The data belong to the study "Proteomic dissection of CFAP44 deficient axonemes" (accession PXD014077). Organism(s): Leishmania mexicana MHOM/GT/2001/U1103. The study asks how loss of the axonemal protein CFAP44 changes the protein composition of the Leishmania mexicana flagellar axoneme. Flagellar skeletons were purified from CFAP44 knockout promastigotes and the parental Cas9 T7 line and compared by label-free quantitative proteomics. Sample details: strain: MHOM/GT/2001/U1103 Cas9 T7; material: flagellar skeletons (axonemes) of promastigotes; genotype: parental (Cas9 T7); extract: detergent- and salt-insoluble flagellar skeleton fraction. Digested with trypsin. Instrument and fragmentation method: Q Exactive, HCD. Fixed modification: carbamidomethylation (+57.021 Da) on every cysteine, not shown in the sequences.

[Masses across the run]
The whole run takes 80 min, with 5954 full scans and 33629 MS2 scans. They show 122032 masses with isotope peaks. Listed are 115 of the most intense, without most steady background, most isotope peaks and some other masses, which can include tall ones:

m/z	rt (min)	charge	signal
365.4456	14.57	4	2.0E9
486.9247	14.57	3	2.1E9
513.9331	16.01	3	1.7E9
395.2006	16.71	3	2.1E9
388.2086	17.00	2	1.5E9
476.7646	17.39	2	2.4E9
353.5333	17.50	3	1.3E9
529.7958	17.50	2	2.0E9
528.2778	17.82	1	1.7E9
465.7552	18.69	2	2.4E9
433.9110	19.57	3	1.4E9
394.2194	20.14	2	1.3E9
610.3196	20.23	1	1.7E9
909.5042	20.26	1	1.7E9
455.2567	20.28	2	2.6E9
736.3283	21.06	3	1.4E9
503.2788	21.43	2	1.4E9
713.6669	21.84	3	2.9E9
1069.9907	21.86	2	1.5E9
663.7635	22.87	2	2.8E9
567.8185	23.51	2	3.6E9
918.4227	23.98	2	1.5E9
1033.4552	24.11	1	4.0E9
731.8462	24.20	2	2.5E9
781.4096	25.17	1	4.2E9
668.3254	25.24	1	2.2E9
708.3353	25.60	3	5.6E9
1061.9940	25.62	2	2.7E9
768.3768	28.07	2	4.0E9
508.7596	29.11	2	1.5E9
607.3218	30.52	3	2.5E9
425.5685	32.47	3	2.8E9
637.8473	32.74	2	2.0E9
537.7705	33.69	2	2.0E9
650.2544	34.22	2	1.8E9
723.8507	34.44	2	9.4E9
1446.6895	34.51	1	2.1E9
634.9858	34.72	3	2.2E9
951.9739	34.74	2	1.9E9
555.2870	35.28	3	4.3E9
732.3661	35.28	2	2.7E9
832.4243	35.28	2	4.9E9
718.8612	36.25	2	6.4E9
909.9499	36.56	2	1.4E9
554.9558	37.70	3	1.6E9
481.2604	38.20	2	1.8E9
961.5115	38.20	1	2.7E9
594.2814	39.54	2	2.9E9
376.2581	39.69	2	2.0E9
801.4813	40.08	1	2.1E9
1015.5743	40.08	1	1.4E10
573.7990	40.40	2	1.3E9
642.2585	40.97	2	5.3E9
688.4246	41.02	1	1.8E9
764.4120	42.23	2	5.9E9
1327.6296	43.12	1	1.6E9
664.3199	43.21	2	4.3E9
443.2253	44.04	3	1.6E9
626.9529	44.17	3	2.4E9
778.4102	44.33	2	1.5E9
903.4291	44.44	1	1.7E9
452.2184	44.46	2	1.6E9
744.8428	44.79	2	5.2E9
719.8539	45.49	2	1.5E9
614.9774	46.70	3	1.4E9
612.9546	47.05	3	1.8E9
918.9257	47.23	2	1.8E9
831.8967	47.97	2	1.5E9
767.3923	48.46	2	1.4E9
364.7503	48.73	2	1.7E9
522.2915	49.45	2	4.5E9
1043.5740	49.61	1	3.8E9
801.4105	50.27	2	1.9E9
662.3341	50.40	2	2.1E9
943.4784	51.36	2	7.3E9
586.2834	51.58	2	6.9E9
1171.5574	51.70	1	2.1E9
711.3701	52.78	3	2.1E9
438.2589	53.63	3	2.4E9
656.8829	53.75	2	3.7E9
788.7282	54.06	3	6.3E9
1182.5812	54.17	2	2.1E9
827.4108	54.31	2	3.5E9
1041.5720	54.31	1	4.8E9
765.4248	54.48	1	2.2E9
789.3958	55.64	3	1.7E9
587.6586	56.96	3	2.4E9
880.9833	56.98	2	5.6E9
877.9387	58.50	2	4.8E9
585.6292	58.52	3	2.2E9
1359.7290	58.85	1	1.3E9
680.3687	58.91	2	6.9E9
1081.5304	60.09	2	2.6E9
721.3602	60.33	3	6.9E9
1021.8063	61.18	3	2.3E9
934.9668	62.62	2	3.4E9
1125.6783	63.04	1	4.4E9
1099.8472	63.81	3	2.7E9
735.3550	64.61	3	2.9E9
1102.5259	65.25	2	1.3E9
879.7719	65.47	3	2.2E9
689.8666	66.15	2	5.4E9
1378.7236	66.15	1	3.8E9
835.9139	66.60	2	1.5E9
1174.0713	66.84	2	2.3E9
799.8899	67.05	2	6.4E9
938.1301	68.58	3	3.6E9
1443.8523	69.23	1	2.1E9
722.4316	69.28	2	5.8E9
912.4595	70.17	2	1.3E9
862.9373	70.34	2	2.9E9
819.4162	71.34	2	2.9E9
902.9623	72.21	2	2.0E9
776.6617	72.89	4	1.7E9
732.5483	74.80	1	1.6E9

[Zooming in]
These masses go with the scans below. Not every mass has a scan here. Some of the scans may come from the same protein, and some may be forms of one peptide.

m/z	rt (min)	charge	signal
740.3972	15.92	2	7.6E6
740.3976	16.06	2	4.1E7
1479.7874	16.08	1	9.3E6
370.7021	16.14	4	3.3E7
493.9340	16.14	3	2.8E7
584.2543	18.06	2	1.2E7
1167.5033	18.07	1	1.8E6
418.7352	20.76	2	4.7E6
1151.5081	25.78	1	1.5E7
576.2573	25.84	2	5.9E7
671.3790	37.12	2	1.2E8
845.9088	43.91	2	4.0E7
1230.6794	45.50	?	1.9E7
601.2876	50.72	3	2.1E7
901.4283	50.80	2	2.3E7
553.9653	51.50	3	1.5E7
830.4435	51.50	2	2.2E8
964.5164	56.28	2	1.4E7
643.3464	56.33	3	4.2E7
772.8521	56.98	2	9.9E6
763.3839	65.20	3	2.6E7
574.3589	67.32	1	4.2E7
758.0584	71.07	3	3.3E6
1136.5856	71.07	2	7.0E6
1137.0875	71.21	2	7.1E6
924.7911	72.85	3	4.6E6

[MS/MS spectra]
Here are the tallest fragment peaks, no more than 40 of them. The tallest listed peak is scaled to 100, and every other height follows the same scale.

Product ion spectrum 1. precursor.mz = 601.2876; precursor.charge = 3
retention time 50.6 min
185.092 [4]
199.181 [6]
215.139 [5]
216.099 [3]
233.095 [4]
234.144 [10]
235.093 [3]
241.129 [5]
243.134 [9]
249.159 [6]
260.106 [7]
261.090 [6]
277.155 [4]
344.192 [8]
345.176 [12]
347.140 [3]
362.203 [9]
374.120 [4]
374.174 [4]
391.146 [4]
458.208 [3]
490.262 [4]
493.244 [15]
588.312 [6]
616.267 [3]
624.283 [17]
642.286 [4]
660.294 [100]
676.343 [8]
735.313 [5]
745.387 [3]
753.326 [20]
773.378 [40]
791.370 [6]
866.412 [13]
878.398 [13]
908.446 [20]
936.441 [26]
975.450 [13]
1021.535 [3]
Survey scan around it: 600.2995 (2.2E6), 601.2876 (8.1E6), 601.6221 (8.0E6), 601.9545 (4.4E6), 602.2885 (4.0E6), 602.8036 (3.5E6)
Marked peaks: {"y2 +SK": 234.14, "y3 +Q": 362.20, "y4 +M": 493.24, "y5 +M": 624.28, "y6 +E": 753.33, "y7 +L": 866.41, "b6": 660.29, "b7 +L": 773.38, "b8 +Y": 936.44, "y3-H2O": 344.19, "y3-NH3": 345.18, "y6-H2O": 735.31, "b2-NH3": 241.13, "b6-H2O": 642.29, "a7": 745.39, "a8": 908.45, "int. LE-CO": 215.14, "int. QS": 216.10, "int. EM-CO": 233.10, "int. LE": 243.13, "int. LY-CO": 249.16, "int. MQ": 260.11, "int. EM": 261.09, "int. LY": 277.16, "int. MQS": 347.14, "int. LEM": 374.17, "int. MMQ": 391.15}
Interpretation: TREGTDLYLEMMQSK
Probability: 99%
Also possible: none
Source protein: ATP synthase subunit beta (LMXM_25_1170, E9AXJ6)

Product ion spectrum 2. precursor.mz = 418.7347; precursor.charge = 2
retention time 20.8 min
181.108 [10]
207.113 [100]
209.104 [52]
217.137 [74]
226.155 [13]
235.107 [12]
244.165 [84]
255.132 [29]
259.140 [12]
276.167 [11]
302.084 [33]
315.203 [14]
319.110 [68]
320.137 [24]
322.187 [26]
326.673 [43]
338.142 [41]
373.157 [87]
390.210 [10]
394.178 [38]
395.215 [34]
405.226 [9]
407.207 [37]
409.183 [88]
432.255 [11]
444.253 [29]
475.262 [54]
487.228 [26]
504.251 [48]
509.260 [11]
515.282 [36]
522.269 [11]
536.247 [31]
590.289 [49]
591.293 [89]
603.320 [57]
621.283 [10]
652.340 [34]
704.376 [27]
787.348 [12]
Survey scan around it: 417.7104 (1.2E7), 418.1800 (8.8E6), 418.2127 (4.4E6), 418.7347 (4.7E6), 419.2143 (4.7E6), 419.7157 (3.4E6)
Marked peaks: {"y2 +PK": 244.17, "y3 +A": 315.20, "y5 +AE": 515.28, "y6 +H": 652.34, "y6++": 326.67, "b3 +AIH": 322.19, "b5 +AE": 522.27, "y2-H2O": 226.16, "b5-H2O": 504.25, "int. HAEA": 409.18}
Interpretation: AIHAEAPK
Probability: 98%
Also possible: none
Source protein: ATP synthase subunit beta (LMXM_25_1170, E9AXJ6)

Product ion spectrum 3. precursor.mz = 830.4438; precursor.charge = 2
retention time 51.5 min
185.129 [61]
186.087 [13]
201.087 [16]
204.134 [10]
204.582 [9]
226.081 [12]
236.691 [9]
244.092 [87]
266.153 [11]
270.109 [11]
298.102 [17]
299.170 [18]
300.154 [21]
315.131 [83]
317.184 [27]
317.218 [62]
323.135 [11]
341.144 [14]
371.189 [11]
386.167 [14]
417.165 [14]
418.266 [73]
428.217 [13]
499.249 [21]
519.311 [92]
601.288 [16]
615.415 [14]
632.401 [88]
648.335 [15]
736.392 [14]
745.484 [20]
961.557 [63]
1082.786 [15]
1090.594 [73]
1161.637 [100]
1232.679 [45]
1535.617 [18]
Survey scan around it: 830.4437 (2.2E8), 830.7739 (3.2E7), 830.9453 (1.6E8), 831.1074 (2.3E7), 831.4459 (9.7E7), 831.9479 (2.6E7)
Marked peaks: {"y3 +GIK": 317.22, "y4 +T": 418.27, "y5 +T": 519.31, "y6 +L": 632.40, "y7 +I": 745.48, "y9 +DT": 961.56, "y10 +E": 1090.59, "y11 +A": 1161.64, "y12 +A": 1232.68, "b2 +LA": 185.13, "b3 +D": 300.15, "b4 +Q": 428.22, "b5 +A": 499.25, "int. AE": 201.09, "int. DQ": 244.09, "int. ADQ": 315.13, "int. ADQA": 386.17, "int. AEDT": 417.17}
Interpretation: LADQAAEDTILTTGIK
Probability: 99%
Also possible: none
Source protein: ATP synthase subunit beta (LMXM_25_1170, E9AXJ6)

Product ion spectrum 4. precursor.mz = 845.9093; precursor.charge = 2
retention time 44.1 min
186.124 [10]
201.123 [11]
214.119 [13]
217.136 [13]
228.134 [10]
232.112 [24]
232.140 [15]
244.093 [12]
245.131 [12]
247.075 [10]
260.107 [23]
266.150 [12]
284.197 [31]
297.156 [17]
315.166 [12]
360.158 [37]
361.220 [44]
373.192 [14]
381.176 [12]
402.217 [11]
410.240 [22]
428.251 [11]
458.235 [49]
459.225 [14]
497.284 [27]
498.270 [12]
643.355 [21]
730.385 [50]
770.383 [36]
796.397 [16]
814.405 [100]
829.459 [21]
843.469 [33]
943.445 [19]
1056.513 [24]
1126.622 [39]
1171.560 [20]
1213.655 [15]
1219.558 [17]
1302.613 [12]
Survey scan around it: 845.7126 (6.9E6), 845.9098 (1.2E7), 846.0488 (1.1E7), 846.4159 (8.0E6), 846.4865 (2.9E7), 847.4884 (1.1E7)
Marked peaks: {"y5": 497.28, "y11": 1219.56, "b2 +CV": 260.11, "b3 +L": 373.19, "a2": 232.11}
Interpretation: CVLVYGQMNEPPGAR
Probability: 90%
Also possible: none
Source protein: ATP synthase subunit beta (LMXM_25_1170, E9AXJ6)

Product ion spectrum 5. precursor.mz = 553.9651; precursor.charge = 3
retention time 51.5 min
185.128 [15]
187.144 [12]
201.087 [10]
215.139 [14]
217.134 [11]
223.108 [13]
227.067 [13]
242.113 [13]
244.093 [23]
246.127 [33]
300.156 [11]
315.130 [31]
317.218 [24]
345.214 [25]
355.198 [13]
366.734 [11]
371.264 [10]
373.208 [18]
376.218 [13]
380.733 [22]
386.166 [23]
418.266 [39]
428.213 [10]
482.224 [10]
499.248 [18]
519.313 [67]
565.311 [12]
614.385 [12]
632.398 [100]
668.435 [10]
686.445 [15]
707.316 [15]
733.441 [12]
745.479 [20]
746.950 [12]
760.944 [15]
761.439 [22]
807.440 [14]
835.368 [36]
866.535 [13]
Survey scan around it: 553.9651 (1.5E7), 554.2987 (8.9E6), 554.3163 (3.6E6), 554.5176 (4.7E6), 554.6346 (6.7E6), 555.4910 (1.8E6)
The same neutral mass as scan 3, in a different charge state and at about the same time. The peaks in common include that scan's b3, b4, b5, y3, y4, y5, y6 and y7.
Marked peaks: {"y3 +GIK": 317.22, "y4 +T": 418.27, "y5 +T": 519.31, "y6 +L": 632.40, "y7 +I": 745.48, "b2 +LA": 185.13, "b3 +D": 300.16, "b4 +Q": 428.21, "b5 +A": 499.25, "y6-H2O": 614.39, "b5-NH3": 482.22, "int. TI-CO": 187.14, "int. AE": 201.09, "int. TI": 215.14, "int. DQ": 244.09, "int. ADQ": 315.13, "int. LTTG": 373.21, "int. ADQA": 386.17}
Interpretation: LADQAAEDTILTTGIK
Probability: 99%
Also possible: none
Source protein: ATP synthase subunit beta (LMXM_25_1170, E9AXJ6)

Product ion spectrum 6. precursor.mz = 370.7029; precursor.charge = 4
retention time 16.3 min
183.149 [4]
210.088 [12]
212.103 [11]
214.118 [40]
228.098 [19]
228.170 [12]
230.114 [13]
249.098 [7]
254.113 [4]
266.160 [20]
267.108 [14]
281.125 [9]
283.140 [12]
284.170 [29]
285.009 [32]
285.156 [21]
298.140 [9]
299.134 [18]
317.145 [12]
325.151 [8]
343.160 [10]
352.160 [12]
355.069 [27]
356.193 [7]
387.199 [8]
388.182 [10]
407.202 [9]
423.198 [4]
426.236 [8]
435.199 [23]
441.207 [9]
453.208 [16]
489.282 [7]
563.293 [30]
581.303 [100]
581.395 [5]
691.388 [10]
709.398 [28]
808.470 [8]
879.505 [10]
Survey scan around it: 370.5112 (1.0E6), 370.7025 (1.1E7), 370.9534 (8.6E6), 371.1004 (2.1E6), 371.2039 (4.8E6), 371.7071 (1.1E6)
Marked peaks: {"y2 +HK": 284.17, "y5 +PAE": 581.30, "y6 +K": 709.40, "y7 +V": 808.47, "y8 +A": 879.51, "b4": 317.15, "b5 +A": 388.18, "y2-H2O": 266.16, "y5-H2O": 563.29, "y6-H2O": 691.39, "b3-H2O": 228.10, "b4-H2O": 299.13, "b6-H2O": 441.21, "int. SAA-H2O": 212.10, "int. AAA": 214.12, "int. VK": 228.17, "int. SAA": 230.11, "int. EH-H2O": 249.10, "int. EH": 267.11, "int. AAAA": 285.16, "int. PAE": 298.14, "int. KPAE": 426.24, "int. PAEH": 435.20}
Interpretation: ASSAAAAAAVKPAEHK
Probability: 90%
Also possible: none
Source protein: ATP synthase subunit beta (LMXM_25_1170, E9AXJ6)

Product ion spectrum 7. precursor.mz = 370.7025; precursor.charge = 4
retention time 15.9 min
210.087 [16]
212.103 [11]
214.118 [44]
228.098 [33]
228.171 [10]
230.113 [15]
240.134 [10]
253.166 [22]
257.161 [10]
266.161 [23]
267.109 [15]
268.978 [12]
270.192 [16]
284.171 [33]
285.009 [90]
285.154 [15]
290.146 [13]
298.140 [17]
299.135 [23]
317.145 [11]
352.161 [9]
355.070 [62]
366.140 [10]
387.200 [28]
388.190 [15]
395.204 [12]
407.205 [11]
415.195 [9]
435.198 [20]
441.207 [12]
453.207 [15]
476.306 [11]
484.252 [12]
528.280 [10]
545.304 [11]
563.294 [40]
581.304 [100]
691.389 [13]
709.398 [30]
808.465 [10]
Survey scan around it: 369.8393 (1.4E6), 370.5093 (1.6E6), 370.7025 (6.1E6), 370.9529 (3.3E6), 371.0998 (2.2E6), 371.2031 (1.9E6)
Same precursor as scan 6 and at about the same time. Shared peaks include that scan's b4, y2, y5, y6 and y7.
Marked peaks: {"y2 +HK": 284.17, "y4 +AE": 484.25, "y5 +P": 581.30, "y6 +K": 709.40, "y7 +V": 808.47, "b4": 317.15, "y2-H2O": 266.16, "y3-H2O": 395.20, "y5-H2O": 563.29, "y6-H2O": 691.39, "b3-H2O": 228.10, "b4-H2O": 299.14, "b6-H2O": 441.21, "int. SAA-H2O": 212.10, "int. AAA": 214.12, "int. SAA": 230.11, "int. AAAA": 285.15, "int. PAE": 298.14, "int. PAEH": 435.20}
Interpretation: ASSAAAAAAVKPAEHK
Probability: 90%
Also possible: none
Source protein: ATP synthase subunit beta (LMXM_25_1170, E9AXJ6)

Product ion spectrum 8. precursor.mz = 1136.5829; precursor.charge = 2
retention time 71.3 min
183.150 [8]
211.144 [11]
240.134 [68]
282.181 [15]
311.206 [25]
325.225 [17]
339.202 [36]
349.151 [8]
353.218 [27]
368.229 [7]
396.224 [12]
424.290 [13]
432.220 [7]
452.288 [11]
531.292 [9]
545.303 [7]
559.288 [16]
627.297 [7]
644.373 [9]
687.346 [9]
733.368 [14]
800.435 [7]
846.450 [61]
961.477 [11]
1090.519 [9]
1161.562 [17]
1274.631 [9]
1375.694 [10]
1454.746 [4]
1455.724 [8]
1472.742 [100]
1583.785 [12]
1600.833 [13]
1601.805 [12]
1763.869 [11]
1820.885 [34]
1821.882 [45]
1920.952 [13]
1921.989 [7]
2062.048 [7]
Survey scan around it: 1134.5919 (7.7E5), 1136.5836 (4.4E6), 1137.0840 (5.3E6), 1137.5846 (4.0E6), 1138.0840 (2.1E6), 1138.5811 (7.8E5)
Marked peaks: {"y3 +QER": 432.22, "y4 +L": 545.30, "y6 +GM": 733.37, "y7 +L": 846.45, "y8 +D": 961.48, "y9 +E": 1090.52, "y10 +A": 1161.56, "y11 +L": 1274.63, "y12 +T": 1375.69, "y13 +P": 1472.74, "y15 +YQ": 1763.87, "y16 +G": 1820.89, "y19 +AAV": 2062.05, "b2 +IP": 211.14, "b3 +A": 282.18, "b4 +A": 353.22, "b5 +V": 452.29, "b8 +GYQ": 800.44, "y13-H2O": 1454.75, "y13-NH3": 1455.72, "y14-NH3": 1583.79, "a2": 183.15, "a4": 325.23, "a5": 424.29, "int. PAA": 240.13, "int. PAAV": 339.20, "int. GYQ": 349.15, "int. PAAVG": 396.22, "int. PAAVGY": 559.29, "int. PTLAED": 627.30, "y16 isotope": 1821.88}
Interpretation: IPAAVGYQPTLAEDLGMLQER
Probability: 99%
Also possible: none
Source protein: ATP synthase subunit beta (LMXM_25_1170, E9AXJ6)

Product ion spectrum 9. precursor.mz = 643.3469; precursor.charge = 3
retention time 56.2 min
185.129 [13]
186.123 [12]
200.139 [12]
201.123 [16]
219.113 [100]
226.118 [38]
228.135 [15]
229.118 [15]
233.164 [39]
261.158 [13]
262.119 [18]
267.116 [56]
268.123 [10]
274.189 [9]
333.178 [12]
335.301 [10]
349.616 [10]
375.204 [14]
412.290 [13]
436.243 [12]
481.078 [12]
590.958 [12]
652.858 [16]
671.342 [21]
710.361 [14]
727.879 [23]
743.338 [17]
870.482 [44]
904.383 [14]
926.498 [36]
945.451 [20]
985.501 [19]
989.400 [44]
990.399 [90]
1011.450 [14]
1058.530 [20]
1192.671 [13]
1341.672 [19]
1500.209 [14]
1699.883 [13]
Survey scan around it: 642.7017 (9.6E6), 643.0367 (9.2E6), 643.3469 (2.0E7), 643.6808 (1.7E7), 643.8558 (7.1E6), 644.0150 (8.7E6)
Marked peaks: {"y3 +GEK": 333.18, "y8": 870.48, "y9 +D": 985.50, "y13": 1341.67, "y13++": 671.34, "y14++ +L": 727.88, "b2 +IF": 261.16, "b3 +N": 375.20, "b9-NH3": 926.50, "a2": 233.16}
Interpretation: IFNVLGDAIDQRGPVGEK
Probability: 90%
Also possible: none
Source protein: ATP synthase subunit beta (LMXM_25_1170, E9AXJ6)

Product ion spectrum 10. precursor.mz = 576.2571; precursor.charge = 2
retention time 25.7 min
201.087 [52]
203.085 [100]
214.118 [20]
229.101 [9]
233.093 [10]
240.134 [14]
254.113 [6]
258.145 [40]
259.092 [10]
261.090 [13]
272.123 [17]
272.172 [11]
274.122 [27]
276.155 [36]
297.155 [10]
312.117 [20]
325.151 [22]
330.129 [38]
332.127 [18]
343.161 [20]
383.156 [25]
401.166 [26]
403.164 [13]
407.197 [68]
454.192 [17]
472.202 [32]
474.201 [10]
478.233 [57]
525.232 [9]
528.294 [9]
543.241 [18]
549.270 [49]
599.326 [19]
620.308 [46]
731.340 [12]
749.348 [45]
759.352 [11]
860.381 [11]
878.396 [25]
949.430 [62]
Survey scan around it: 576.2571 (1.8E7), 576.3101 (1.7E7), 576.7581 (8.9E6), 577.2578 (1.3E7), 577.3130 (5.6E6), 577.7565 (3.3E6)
Marked peaks: {"y2 +EK": 276.16, "y3 +M": 407.20, "y4 +A": 478.23, "y5 +A": 549.27, "y6 +A": 620.31, "y7 +E": 749.35, "y8 +E": 878.40, "y9 +A": 949.43, "b2 +AM": 203.09, "b3 +A": 274.12, "b4 +E": 403.16, "y2-H2O": 258.15, "y7-H2O": 731.34, "y8-H2O": 860.38, "int. AE": 201.09, "int. AAA": 214.12, "int. ME-CO": 233.09, "int. EAA-H2O": 254.11, "int. EE": 259.09, "int. ME": 261.09, "int. EAA": 272.12, "int. AEE-H2O": 312.12, "int. AEE": 330.13, "int. MAE": 332.13, "int. EAAA": 343.16, "int. AEEA": 401.17}
Interpretation: AMAEEAAAMEK
Probability: 99%
Also possible: none
Source protein: ATP synthase subunit beta (LMXM_25_1170, E9AXJ6)

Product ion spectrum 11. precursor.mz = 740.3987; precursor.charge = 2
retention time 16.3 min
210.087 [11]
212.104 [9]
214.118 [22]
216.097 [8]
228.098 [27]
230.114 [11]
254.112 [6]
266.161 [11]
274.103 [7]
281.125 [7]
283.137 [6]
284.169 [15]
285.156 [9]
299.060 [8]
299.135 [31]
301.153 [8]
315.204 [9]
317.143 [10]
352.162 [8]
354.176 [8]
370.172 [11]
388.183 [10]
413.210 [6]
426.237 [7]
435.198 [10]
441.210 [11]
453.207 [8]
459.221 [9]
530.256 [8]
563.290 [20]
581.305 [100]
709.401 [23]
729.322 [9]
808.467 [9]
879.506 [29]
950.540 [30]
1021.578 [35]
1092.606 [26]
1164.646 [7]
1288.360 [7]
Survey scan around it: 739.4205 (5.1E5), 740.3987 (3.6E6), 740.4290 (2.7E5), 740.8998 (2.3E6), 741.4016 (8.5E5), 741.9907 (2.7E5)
Same neutral mass as scan 6, in a different charge state and at about the same time. The peaks in common include that scan's b4, b5, y2, y5, y6, y7 and y8.
Marked peaks: {"y2 +HK": 284.17, "y3 +E": 413.21, "y5 +PA": 581.31, "y6 +K": 709.40, "y7 +V": 808.47, "y8 +A": 879.51, "y9 +A": 950.54, "y10 +A": 1021.58, "y11 +A": 1092.61, "b4": 317.14, "b5 +A": 388.18, "b6 +A": 459.22, "b7 +A": 530.26, "y2-H2O": 266.16, "y5-H2O": 563.29, "b3-H2O": 228.10, "b4-H2O": 299.14, "b5-H2O": 370.17, "b6-H2O": 441.21, "int. SAA-H2O": 212.10, "int. AAA": 214.12, "int. SAA": 230.11, "int. AAAA": 285.16, "int. SAAA": 301.15, "int. KPAE": 426.24, "int. PAEH": 435.20}
Interpretation: ASSAAAAAAVKPAEHK
Probability: 99%
Also possible: none
Source protein: ATP synthase subunit beta (LMXM_25_1170, E9AXJ6)

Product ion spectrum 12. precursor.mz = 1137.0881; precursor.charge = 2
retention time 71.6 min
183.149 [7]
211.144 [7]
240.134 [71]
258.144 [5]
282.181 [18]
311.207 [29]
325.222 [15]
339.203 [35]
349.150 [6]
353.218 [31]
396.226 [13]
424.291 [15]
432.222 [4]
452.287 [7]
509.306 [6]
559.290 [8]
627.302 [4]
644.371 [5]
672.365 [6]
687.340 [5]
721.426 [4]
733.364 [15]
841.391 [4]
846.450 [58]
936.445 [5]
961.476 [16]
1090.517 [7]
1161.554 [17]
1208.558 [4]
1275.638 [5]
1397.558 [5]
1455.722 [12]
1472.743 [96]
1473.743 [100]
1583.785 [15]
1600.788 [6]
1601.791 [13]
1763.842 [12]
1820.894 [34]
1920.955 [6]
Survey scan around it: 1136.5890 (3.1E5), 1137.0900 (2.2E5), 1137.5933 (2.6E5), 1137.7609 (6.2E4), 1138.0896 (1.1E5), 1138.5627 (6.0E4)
Marked peaks: {"y3 +QER": 432.22, "y6 +GML": 733.36, "y7 +L": 846.45, "y8 +D": 961.48, "y9 +E": 1090.52, "y10 +A": 1161.55, "y13 +PTL": 1472.74, "y14 +Q": 1600.79, "y16 +GY": 1820.89, "b2 +IP": 211.14, "b3 +A": 282.18, "b4 +A": 353.22, "b5 +V": 452.29, "b6 +G": 509.31, "b7 +Y": 672.37, "y13-NH3": 1455.72, "y14-NH3": 1583.79, "a2": 183.15, "a4": 325.22, "a5": 424.29, "a7": 644.37, "int. PAA": 240.13, "int. PAAV": 339.20, "int. GYQ": 349.15, "int. PAAVG": 396.23, "int. PAAVGY": 559.29, "int. PTLAED": 627.30, "y13 isotope": 1473.74, "y14 isotope": 1601.79}
Interpretation: IPAAVGYQPTLAEDLGMLQER picked at isotope +1
Probability: 99%
Also possible: none
Source protein: ATP synthase subunit beta (LMXM_25_1170, E9AXJ6)

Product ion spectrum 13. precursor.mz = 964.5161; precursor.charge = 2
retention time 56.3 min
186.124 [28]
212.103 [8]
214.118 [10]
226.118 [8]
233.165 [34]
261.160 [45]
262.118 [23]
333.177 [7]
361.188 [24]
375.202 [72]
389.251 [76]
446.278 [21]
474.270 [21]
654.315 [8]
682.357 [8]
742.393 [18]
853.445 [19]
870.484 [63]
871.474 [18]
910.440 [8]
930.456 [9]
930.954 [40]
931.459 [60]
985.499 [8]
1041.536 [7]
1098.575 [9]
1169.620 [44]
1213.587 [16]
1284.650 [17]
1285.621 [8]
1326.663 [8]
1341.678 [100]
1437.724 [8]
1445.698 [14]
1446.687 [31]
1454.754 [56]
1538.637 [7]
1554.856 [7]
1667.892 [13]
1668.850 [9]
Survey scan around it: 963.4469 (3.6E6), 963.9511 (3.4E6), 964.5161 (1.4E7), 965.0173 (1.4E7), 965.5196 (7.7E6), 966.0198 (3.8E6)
The same neutral mass as scan 9, at another charge and at about the same time. Recurring here: that scan's b2, b3, y3, y8, y9 and y13.
Marked peaks: {"y3 +GEK": 333.18, "y8": 870.48, "y9 +D": 985.50, "y10 +I": 1098.58, "y11 +A": 1169.62, "y12 +D": 1284.65, "y13 +G": 1341.68, "y14 +L": 1454.75, "y16 +NV": 1667.89, "b2 +IF": 261.16, "b3 +N": 375.20, "b4 +V": 474.27, "y8-NH3": 853.45, "y14-NH3": 1437.72, "b10-NH3": 1041.54, "a2": 233.17, "a4": 446.28, "int. NV-CO": 186.12, "int. NV": 214.12, "int. FN": 262.12, "int. FNV": 361.19}
Interpretation: IFNVLGDAIDQRGPVGEK
Probability: 99%
Also possible: none
Source protein: ATP synthase subunit beta (LMXM_25_1170, E9AXJ6)

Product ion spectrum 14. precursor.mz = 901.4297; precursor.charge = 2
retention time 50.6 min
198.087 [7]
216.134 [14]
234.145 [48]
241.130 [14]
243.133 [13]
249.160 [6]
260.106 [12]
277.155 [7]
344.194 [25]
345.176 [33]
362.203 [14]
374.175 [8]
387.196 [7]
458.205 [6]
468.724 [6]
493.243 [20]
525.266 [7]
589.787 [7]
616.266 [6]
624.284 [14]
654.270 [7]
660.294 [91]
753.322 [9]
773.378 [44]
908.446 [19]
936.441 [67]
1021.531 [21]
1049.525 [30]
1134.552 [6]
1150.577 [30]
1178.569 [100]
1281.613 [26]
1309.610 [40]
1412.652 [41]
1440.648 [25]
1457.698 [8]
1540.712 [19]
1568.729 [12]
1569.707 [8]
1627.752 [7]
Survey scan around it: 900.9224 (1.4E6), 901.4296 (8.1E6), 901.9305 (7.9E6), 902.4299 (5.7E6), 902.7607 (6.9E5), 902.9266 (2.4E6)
The same neutral mass as scan 1, at another charge and at about the same time. Shared peaks include scan 1's b6, b7, b8, y2, y3, y4, y5 and y6.
Marked peaks: {"y2 +SK": 234.15, "y3 +Q": 362.20, "y4 +M": 493.24, "y5 +M": 624.28, "y6 +E": 753.32, "b3 +TRE": 387.20, "b6 +GTD": 660.29, "b7 +L": 773.38, "b8 +Y": 936.44, "b8++": 468.72, "b9 +L": 1049.53, "b9++": 525.27, "b10 +E": 1178.57, "b10++": 589.79, "b11 +M": 1309.61, "b12 +M": 1440.65, "y2-H2O": 216.13, "y3-H2O": 344.19, "y3-NH3": 345.18, "b2-NH3": 241.13, "a8": 908.45, "a9": 1021.53, "a10": 1150.58, "a11": 1281.61, "a12": 1412.65, "int. LE": 243.13, "int. LY-CO": 249.16, "int. MQ": 260.11, "int. LY": 277.16, "int. LEM": 374.18}
Interpretation: TREGTDLYLEMMQSK
Probability: 99%
Also possible: none
Source protein: ATP synthase subunit beta (LMXM_25_1170, E9AXJ6)

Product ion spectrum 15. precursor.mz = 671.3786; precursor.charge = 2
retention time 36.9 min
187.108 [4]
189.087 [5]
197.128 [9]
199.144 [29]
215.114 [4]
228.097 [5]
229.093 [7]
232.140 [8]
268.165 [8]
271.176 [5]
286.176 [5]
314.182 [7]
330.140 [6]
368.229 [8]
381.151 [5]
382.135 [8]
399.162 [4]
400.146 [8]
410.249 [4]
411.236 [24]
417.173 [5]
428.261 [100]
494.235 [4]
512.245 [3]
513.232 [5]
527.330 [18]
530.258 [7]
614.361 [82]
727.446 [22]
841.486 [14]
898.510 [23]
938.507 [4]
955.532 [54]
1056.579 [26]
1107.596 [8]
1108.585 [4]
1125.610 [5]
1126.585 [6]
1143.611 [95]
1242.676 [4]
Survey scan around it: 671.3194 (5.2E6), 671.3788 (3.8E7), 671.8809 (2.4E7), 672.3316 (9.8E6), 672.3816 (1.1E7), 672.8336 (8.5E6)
Marked peaks: {"y2 +GR": 232.14, "y4 +PV": 428.26, "y5 +V": 527.33, "y6 +S": 614.36, "y7 +I": 727.45, "y8 +N": 841.49, "y9 +G": 898.51, "y10 +G": 955.53, "y11 +T": 1056.58, "y12 +S": 1143.61, "y13 +V": 1242.68, "b2 +VV": 199.14, "b3 +S": 286.18, "y2-NH3": 215.11, "y3-NH3": 314.18, "y4-H2O": 410.25, "y4-NH3": 411.24, "y10-NH3": 938.51, "y12-H2O": 1125.61, "y12-NH3": 1126.59, "b3-H2O": 268.17, "int. VS": 187.11, "int. ST": 189.09, "int. VP": 197.13, "int. GGN": 229.09, "int. TGGN": 330.14}
Interpretation: VVSTGGNISVPVGR
Probability: 99%
Also possible: none
Source protein: ATP synthase subunit beta (LMXM_25_1170, E9AXJ6)

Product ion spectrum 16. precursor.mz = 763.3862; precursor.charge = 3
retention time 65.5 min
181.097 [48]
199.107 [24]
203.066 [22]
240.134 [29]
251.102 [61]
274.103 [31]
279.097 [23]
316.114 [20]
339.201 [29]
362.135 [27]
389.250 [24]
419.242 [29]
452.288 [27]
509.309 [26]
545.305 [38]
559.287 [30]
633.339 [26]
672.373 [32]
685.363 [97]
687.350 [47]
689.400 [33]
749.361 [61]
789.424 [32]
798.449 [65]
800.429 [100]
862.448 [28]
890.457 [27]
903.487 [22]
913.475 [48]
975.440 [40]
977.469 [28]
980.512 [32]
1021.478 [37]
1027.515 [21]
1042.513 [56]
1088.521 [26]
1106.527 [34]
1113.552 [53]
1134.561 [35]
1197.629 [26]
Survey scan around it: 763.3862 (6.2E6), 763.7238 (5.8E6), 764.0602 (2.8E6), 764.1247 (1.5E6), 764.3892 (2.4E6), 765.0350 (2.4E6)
Compared with scan 8, the neutral mass is about 15.99 Da heavier. Shared peaks include scan 8's b5, b8 and y4. Shifted by that mass: scan 8's y6 to 749.36, y7 to 862.45, y8 to 977.47.
Marked peaks: {"y4": 545.31, "y6 +GM(ox)": 749.36, "y7 +L": 862.45, "y8 +D": 977.47, "b5": 452.29, "b6 +G": 509.31, "b7 +Y": 672.37, "b8 +Q": 800.43, "y6-CH4SO": 685.36, "y7-CH4SO": 798.45, "y8-CH4SO": 913.48, "y9-CH4SO": 1042.51, "y10-CH4SO": 1113.55, "int. PAA": 240.13, "int. AED": 316.11, "int. PAAV": 339.20, "int. PAAVGY": 559.29}
Interpretation: IPAAVGYQPTLAEDLGM(ox)LQER
Probability: 90%
Also possible: none
Source protein: ATP synthase subunit beta (LMXM_25_1170, E9AXJ6)
Another precursor seems to contribute: DYTAVVQQWGLHTGDIDTLR [z=3] - b2 279.10, y3 389.25, y8 890.46, y9 1027.52, y11 1197.63

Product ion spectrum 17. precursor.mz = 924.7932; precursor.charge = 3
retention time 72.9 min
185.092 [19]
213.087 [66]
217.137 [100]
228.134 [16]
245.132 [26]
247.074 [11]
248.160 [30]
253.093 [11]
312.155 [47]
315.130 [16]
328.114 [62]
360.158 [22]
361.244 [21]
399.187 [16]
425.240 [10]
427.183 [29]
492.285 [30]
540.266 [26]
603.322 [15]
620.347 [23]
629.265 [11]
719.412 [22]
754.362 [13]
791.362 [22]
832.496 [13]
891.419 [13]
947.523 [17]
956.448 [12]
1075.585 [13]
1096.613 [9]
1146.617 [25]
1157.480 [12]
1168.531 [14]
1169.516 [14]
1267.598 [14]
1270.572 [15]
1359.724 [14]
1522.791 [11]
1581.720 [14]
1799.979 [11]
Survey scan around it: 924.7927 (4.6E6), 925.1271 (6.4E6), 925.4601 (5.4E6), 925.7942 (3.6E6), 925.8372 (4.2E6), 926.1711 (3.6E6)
Marked peaks: {"y2 +TK": 248.16, "y3 +L": 361.24, "y4 +M": 492.29, "y5 +Q": 620.35, "y6 +V": 719.41, "y7 +I": 832.50, "y8 +D": 947.52, "y9 +Q": 1075.59, "y10 +A": 1146.62, "y12 +NV": 1359.72, "y13 +Y": 1522.79, "b2 +IM": 245.13, "b3 +D": 360.16, "y5-NH3": 603.32, "a2": 217.14, "int. DP-CO": 185.09, "int. DP": 213.09, "int. VQ": 228.13, "int. MD": 247.07, "int. DH": 253.09, "int. PDV": 312.16, "int. AQD": 315.13, "int. DPD": 328.11, "int. PDVI": 425.24, "int. DPDV": 427.18, "int. PDVID": 540.27}
Interpretation: IMDPDVIDVDHYNVAQDIVQMLTK
Probability: 99%
Also possible: none
Source protein: ATP synthase subunit beta (LMXM_25_1170, E9AXJ6)

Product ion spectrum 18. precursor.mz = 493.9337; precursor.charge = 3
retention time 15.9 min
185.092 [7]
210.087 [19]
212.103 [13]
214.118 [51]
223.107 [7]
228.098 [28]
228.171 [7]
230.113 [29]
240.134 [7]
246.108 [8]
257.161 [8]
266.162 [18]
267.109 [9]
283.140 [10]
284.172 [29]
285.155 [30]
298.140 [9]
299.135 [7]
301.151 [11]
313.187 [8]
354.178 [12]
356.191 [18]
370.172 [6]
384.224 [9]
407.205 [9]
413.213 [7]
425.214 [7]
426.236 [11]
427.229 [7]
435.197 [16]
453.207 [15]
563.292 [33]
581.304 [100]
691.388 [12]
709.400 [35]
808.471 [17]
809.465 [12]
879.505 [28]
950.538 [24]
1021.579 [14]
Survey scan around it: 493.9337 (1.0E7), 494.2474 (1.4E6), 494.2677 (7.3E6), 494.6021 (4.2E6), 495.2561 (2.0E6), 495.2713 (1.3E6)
Same neutral mass as scan 7, at another charge and at about the same time. Recurring here: that scan's y2, y5, y6 and y7.
Marked peaks: {"y2 +HK": 284.17, "y3 +E": 413.21, "y5 +PA": 581.30, "y6 +K": 709.40, "y7 +V": 808.47, "y8 +A": 879.51, "y9 +A": 950.54, "y10 +A": 1021.58, "b3 +ASS": 246.11, "y2-H2O": 266.16, "y5-H2O": 563.29, "y6-H2O": 691.39, "b3-H2O": 228.10, "b4-H2O": 299.14, "b5-H2O": 370.17, "int. SAA-H2O": 212.10, "int. AAA": 214.12, "int. VK": 228.17, "int. SAA": 230.11, "int. EH": 267.11, "int. AAAA": 285.16, "int. PAE": 298.14, "int. SAAA": 301.15, "int. AAAV": 313.19, "int. KPAE": 426.24, "int. PAEH": 435.20}
Interpretation: ASSAAAAAAVKPAEHK
Probability: 99%
Also possible: none
Source protein: ATP synthase subunit beta (LMXM_25_1170, E9AXJ6)

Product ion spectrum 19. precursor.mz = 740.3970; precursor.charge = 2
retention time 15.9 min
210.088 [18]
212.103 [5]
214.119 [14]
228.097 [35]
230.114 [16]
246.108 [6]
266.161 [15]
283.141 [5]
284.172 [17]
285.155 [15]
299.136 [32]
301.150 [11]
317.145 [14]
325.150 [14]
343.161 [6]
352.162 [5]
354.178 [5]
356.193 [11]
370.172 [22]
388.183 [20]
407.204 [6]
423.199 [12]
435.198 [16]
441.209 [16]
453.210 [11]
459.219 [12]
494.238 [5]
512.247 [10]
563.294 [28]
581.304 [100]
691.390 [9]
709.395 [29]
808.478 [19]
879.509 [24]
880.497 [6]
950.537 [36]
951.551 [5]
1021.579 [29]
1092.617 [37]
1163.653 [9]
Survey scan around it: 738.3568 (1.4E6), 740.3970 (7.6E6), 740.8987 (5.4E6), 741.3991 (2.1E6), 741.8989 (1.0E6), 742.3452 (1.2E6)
Same neutral mass as scan 18, in a different charge state and at about the same time. Recurring here: scan 18's b3, y2, y5, y6, y8, y9 and y10.
Marked peaks: {"y2 +HK": 284.17, "y5 +PAE": 581.30, "y6 +K": 709.40, "y8 +AV": 879.51, "y9 +A": 950.54, "y10 +A": 1021.58, "y11 +A": 1092.62, "y12 +A": 1163.65, "b3 +ASS": 246.11, "b4 +A": 317.15, "b5 +A": 388.18, "b6 +A": 459.22, "y2-H2O": 266.16, "y5-H2O": 563.29, "y6-H2O": 691.39, "b3-H2O": 228.10, "b4-H2O": 299.14, "b5-H2O": 370.17, "b6-H2O": 441.21, "b7-H2O": 512.25, "int. SAA-H2O": 212.10, "int. AAA": 214.12, "int. SAA": 230.11, "int. AAAA": 285.16, "int. SAAA": 301.15, "int. PAEH": 435.20}
Interpretation: ASSAAAAAAVKPAEHK
Probability: 99%
Also possible: none
Source protein: ATP synthase subunit beta (LMXM_25_1170, E9AXJ6)

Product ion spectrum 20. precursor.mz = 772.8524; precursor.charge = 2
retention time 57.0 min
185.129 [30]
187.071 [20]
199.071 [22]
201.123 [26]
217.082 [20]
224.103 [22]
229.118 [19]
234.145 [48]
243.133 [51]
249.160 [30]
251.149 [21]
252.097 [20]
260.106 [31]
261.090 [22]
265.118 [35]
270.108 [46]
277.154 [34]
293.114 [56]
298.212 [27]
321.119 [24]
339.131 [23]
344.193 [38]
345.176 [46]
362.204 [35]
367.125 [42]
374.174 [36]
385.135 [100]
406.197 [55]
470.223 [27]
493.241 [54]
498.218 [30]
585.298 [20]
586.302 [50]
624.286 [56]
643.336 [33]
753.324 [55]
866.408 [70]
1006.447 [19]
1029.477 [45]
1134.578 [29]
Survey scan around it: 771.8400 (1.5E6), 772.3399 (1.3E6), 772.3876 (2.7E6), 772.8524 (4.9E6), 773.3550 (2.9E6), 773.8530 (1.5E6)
Against scan 1, this peptide measures about 257.15 Da lighter. The peaks in common include scan 1's y2, y3, y4, y5, y6 and y7.
Marked peaks: {"y2 +SK": 234.15, "y3 +Q": 362.20, "y4 +M": 493.24, "y5 +M": 624.29, "y6 +E": 753.32, "y7 +L": 866.41, "y8 +Y": 1029.48, "b2 +EG": 187.07, "y3-H2O": 344.19, "y3-NH3": 345.18, "b3-H2O": 270.11, "b4-H2O": 385.14, "b5-H2O": 498.22, "int. TD-H2O": 199.07, "int. DL-CO": 201.12, "int. TD": 217.08, "int. DL": 229.12, "int. LE": 243.13, "int. LY-CO": 249.16, "int. MQ": 260.11, "int. EM": 261.09, "int. LY": 277.15, "int. LEM": 374.17, "int. YLE": 406.20}
Interpretation: EGTDLYLEMMQSK
Probability: 99%
Also possible: none
Source protein: ATP synthase subunit beta (LMXM_25_1170, E9AXJ6)

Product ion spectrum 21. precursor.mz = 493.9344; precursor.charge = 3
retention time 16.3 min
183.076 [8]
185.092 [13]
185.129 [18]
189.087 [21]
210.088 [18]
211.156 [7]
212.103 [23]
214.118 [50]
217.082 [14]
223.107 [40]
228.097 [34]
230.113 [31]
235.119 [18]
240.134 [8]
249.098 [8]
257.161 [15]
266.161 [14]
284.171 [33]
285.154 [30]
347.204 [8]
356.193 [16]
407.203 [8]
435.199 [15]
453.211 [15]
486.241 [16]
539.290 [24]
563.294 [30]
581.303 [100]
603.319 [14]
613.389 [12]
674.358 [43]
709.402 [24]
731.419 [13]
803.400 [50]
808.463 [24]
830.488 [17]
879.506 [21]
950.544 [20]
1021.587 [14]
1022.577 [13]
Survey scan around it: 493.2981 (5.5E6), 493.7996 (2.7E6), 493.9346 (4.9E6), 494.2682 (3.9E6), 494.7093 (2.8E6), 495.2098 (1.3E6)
Same neutral mass as scan 7, at another charge and at about the same time. The peaks in common include that scan's y2, y5, y6 and y7.
Marked peaks: {"y2 +HK": 284.17, "y5 +PAE": 581.30, "y6 +K": 709.40, "y7 +V": 808.46, "y8 +A": 879.51, "y9 +A": 950.54, "y10 +A": 1021.59, "y2-H2O": 266.16, "y5-H2O": 563.29, "b3-H2O": 228.10, "int. SAA-H2O": 212.10, "int. AAA": 214.12, "int. SAA": 230.11, "int. AAAA": 285.15, "int. PAEH": 435.20}
Interpretation: ASSAAAAAAVKPAEHK
Probability: 90%
Also possible: none
Source protein: ATP synthase subunit beta (LMXM_25_1170, E9AXJ6)

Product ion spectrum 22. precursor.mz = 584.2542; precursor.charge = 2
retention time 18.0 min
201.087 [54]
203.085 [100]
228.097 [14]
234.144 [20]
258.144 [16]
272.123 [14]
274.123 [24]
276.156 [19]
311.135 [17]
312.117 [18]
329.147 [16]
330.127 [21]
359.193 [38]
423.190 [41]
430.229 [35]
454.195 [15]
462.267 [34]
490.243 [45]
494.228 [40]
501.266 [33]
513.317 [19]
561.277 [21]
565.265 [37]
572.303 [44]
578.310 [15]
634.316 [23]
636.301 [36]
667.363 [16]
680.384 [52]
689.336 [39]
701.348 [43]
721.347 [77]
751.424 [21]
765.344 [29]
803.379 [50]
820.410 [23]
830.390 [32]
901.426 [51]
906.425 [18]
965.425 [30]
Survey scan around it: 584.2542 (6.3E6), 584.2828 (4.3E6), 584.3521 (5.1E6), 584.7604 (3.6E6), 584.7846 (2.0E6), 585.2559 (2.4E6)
Compared with scan 10, this peptide measures about 15.99 Da heavier. Recurring here: scan 10's b2, b3 and y2. Moved by the same mass: scan 10's y3 to 423.19, y4 to 494.23, y5 to 565.27, y6 to 636.30, y7 to 765.34.
Marked peaks: {"y2 +EK": 276.16, "y3 +M(ox)": 423.19, "y4 +A": 494.23, "y5 +A": 565.27, "y6 +A": 636.30, "y7 +E": 765.34, "y9 +AE": 965.43, "b2 +AM": 203.09, "b3 +A": 274.12, "y2-H2O": 258.14, "y3-CH4SO": 359.19, "y4-CH4SO": 430.23, "y5-CH4SO": 501.27, "y6-CH4SO": 572.30, "y7-CH4SO": 701.35, "y8-CH4SO": 830.39, "y9-CH4SO": 901.43, "int. EAA": 272.12, "int. AEE-H2O": 312.12, "int. AEE": 330.13}
Interpretation: AMAEEAAAM(ox)EK
Probability: 99%
Also possible: none
Source protein: ATP synthase subunit beta (LMXM_25_1170, E9AXJ6)

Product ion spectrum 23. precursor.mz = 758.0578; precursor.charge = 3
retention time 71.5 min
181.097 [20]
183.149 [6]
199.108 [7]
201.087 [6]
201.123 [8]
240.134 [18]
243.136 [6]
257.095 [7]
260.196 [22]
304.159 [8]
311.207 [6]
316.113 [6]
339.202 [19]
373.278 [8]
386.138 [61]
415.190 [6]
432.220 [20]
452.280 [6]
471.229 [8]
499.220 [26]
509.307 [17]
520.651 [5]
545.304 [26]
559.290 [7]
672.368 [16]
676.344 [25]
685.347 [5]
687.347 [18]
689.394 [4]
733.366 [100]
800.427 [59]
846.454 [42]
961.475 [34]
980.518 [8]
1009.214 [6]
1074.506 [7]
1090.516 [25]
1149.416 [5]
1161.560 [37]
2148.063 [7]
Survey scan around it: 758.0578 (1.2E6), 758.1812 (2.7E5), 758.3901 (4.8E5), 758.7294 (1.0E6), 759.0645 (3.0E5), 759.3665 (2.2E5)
The same neutral mass as scan 8, at another charge and at about the same time. Shared peaks include that scan's b8, y3, y4, y6, y7, y8, y9 and y10.
Marked peaks: {"y2 +ER": 304.16, "y3 +Q": 432.22, "y4 +L": 545.30, "y5 +M": 676.34, "y6 +G": 733.37, "y7 +L": 846.45, "y8 +D": 961.48, "y9 +E": 1090.52, "y10 +A": 1161.56, "b5": 452.28, "b6 +G": 509.31, "b7 +Y": 672.37, "b8 +Q": 800.43, "y3-NH3": 415.19, "b10-H2O": 980.52, "a2": 183.15, "int. PT-H2O": 181.10, "int. PT": 199.11, "int. AE": 201.09, "int. PAA": 240.13, "int. AED": 316.11, "int. PAAV": 339.20, "int. PAAVGY": 559.29}
Interpretation: IPAAVGYQPTLAEDLGMLQER
Probability: 99%
Also possible: none
Source protein: ATP synthase subunit beta (LMXM_25_1170, E9AXJ6)

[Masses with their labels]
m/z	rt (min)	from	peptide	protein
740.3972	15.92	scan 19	ASSAAAAAAVKPAEHK	ATP synthase subunit beta (E9AXJ6)
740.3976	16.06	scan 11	ASSAAAAAAVKPAEHK	ATP synthase subunit beta (E9AXJ6)
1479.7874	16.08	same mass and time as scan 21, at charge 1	ASSAAAAAAVKPAEHK	ATP synthase subunit beta (E9AXJ6)
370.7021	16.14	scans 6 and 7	ASSAAAAAAVKPAEHK	ATP synthase subunit beta (E9AXJ6)
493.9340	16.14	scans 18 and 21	ASSAAAAAAVKPAEHK	ATP synthase subunit beta (E9AXJ6)
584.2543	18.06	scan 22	AMAEEAAAM(ox)EK	ATP synthase subunit beta (E9AXJ6)
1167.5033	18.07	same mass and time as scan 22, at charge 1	AMAEEAAAM(ox)EK	ATP synthase subunit beta (E9AXJ6)
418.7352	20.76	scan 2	AIHAEAPK	ATP synthase subunit beta (E9AXJ6)
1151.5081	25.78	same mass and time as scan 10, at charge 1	AMAEEAAAMEK	ATP synthase subunit beta (E9AXJ6)
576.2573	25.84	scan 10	AMAEEAAAMEK	ATP synthase subunit beta (E9AXJ6)
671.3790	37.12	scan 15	VVSTGGNISVPVGR	ATP synthase subunit beta (E9AXJ6)
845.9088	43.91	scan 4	CVLVYGQMNEPPGAR	ATP synthase subunit beta (E9AXJ6)
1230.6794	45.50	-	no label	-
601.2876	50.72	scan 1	TREGTDLYLEMMQSK	ATP synthase subunit beta (E9AXJ6)
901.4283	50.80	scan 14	TREGTDLYLEMMQSK	ATP synthase subunit beta (E9AXJ6)
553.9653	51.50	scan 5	LADQAAEDTILTTGIK	ATP synthase subunit beta (E9AXJ6)
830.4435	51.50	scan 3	LADQAAEDTILTTGIK	ATP synthase subunit beta (E9AXJ6)
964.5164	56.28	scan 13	IFNVLGDAIDQRGPVGEK	ATP synthase subunit beta (E9AXJ6)
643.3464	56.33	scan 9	IFNVLGDAIDQRGPVGEK	ATP synthase subunit beta (E9AXJ6)
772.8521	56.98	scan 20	EGTDLYLEMMQSK	ATP synthase subunit beta (E9AXJ6)
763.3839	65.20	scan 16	IPAAVGYQPTLAEDLGM(ox)LQER	ATP synthase subunit beta (E9AXJ6)
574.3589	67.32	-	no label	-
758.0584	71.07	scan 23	IPAAVGYQPTLAEDLGMLQER	ATP synthase subunit beta (E9AXJ6)
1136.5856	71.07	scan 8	IPAAVGYQPTLAEDLGMLQER	ATP synthase subunit beta (E9AXJ6)
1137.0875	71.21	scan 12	IPAAVGYQPTLAEDLGMLQER picked at isotope +1	ATP synthase subunit beta (E9AXJ6)
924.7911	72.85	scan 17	IMDPDVIDVDHYNVAQDIVQMLTK	ATP synthase subunit beta (E9AXJ6)

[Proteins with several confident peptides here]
- Scans 1, 2, 3, 4, 5, 6, 7, 8, 9, 10, 11, 12, 13, 14, 15, 16, 17, 18, 19, 20, 21, 22 and 23: 11 peptides of ATP synthase subunit beta (LMXM_25_1170, E9AXJ6). These scans cover residues 19-34, 105-118, 124-141, 145-168, 220-234, 244-258, 304-324, 386-409 and 501-511 of its 525 residues.